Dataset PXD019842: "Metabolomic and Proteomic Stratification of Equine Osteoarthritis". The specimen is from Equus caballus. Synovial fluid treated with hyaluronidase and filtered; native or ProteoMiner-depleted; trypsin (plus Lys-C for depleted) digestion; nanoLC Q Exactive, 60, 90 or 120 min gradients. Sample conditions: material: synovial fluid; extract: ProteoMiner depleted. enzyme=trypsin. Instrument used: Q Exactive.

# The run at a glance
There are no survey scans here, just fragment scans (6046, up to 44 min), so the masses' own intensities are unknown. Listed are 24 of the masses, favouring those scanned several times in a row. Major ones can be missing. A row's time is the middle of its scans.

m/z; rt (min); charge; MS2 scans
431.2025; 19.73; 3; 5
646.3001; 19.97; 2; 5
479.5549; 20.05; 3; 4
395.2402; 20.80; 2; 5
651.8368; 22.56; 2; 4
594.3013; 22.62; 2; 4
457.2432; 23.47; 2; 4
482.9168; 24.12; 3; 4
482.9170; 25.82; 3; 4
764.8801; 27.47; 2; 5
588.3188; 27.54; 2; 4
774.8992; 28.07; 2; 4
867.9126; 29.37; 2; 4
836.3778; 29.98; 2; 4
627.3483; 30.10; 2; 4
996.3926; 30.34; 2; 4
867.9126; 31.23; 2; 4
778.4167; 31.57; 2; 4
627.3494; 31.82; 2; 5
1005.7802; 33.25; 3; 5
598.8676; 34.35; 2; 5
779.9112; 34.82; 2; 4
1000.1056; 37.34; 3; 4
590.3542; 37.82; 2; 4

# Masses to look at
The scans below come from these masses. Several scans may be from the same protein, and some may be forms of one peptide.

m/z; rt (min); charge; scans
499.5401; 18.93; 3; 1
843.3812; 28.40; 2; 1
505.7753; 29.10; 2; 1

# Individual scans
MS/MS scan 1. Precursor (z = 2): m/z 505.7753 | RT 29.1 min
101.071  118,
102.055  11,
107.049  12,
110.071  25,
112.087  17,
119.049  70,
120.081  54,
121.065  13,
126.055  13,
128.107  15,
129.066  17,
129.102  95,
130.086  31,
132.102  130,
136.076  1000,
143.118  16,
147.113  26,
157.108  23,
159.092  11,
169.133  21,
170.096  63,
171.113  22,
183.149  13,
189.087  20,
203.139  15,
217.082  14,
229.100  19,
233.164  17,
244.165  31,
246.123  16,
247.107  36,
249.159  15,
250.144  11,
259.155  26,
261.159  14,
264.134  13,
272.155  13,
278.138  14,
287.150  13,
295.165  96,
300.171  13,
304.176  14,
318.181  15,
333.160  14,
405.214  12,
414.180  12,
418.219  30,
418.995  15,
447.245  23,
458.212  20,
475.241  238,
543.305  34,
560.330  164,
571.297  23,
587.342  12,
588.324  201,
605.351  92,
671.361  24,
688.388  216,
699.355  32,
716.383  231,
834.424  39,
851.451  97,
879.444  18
Leading candidate: RFNGLQYL (almost certain, 99%)
From: Lumican (LUM, A0A9L0T021)
Fragment ions:
101.07: imm Q
112.09: imm R-NH3
120.08: imm F
132.10: y1+
136.08: imm Y
143.12: GL-CO internal
171.11: GL internal
287.15: b2-NH3+
295.17: y2+
304.18: b2+
405.21: y3-H2O+
418.22: b3+
447.25: a4+
458.21: b4-NH3+
475.24: b4+
560.33: a5+
571.30: b5-NH3+
588.32: b5+
688.39: a6+
699.36: b6-NH3+
716.38: b6+
851.45: a7+
879.44: b7+

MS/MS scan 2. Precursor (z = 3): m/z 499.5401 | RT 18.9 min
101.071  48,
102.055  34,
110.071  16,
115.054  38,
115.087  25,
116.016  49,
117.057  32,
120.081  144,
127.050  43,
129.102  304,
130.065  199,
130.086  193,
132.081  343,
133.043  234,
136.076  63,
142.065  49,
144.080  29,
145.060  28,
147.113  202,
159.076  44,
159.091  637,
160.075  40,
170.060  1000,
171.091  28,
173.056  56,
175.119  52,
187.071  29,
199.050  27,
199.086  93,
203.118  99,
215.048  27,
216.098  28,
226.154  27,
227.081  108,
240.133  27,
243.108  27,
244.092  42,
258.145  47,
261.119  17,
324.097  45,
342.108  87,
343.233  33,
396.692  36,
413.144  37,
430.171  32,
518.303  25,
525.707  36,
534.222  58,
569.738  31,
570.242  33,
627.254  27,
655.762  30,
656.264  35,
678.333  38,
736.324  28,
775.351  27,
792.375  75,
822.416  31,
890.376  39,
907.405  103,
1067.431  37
Leading candidate: WGDAC[Carbamidomethyl]DNC[Carbamidomethyl]RSQK (almost certain, 99%)
From: Cartilage oligomeric matrix protein (COMP, F6U3D3)
Fragment ions:
101.07: imm Q
129.10: y1-H2O+
130.09: y1-NH3+
133.04: imm C(cam)
147.11: y1+
159.09: imm W
244.09: GDA internal
258.15: y2-NH3+
396.69: y6++
430.17: b4+
518.30: y4+
525.71: y8-NH3++
534.22: y8++
569.74: y9++
570.24: y9++ iso1
627.25: y10++
655.76: y11++
656.26: y11++ iso1
678.33: y5+
775.35: y6-NH3+
792.38: y6+
890.38: y7-NH3+
907.41: y7+
1067.43: y8+

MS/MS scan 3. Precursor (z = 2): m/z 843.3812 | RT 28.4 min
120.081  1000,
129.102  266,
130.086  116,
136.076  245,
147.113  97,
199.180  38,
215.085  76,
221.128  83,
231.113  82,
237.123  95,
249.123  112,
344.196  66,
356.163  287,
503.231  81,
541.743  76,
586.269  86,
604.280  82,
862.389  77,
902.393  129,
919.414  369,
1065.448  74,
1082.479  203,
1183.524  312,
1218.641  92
Leading candidate: C[Pyro-carbamidomethyl]VLFTYGGC[Carbamidomethyl]RGNGNK (about even, 40%); something unlisted (about even, 60%)
From: Protein AMBP (AMBP, A0A5F5PEG5), if the peptide is right
Fragment ions:
120.08: imm F
129.10: y1-H2O+
130.09: y1-NH3+
136.08: imm Y
147.11: y1+
215.09: a2+
221.13: FT-CO internal
231.11: FT-H2O internal
249.12: FT internal
356.16: b3+
503.23: b4+
541.74: y10++
586.27: b5-H2O+
604.28: b5+
862.39: y8+
902.39: y9-NH3+
919.41: y9+
1065.45: y10-NH3+
1082.48: y10+
1183.52: y11+

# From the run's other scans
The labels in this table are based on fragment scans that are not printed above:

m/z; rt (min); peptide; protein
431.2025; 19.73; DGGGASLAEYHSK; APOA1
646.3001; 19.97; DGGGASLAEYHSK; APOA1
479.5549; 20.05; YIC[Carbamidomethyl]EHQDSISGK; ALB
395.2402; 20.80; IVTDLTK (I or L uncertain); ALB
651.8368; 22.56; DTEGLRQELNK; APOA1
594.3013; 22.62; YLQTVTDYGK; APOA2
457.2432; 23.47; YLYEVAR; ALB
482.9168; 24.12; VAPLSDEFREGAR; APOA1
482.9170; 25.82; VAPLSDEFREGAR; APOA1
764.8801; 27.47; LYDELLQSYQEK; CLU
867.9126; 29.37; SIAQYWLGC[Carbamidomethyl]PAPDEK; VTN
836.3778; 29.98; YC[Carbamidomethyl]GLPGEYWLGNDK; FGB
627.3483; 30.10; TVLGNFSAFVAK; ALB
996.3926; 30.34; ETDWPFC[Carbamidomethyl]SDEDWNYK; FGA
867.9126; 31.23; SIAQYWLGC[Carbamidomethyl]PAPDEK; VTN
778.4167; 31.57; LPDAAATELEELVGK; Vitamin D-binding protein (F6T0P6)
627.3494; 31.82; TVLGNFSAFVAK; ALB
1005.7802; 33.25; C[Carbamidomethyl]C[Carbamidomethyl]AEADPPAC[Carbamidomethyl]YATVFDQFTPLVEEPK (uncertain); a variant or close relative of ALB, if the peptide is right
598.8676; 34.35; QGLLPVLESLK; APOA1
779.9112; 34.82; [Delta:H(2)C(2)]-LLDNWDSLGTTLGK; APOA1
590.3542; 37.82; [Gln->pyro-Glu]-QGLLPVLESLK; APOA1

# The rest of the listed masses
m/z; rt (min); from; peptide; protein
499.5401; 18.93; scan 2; WGDAC[Carbamidomethyl]DNC[Carbamidomethyl]RSQK; COMP
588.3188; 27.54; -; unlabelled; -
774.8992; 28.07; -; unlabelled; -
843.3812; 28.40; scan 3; C[Pyro-carbamidomethyl]VLFTYGGC[Carbamidomethyl]RGNGNK (only a guess); AMBP, if the peptide is right
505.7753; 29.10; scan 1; RFNGLQYL; LUM
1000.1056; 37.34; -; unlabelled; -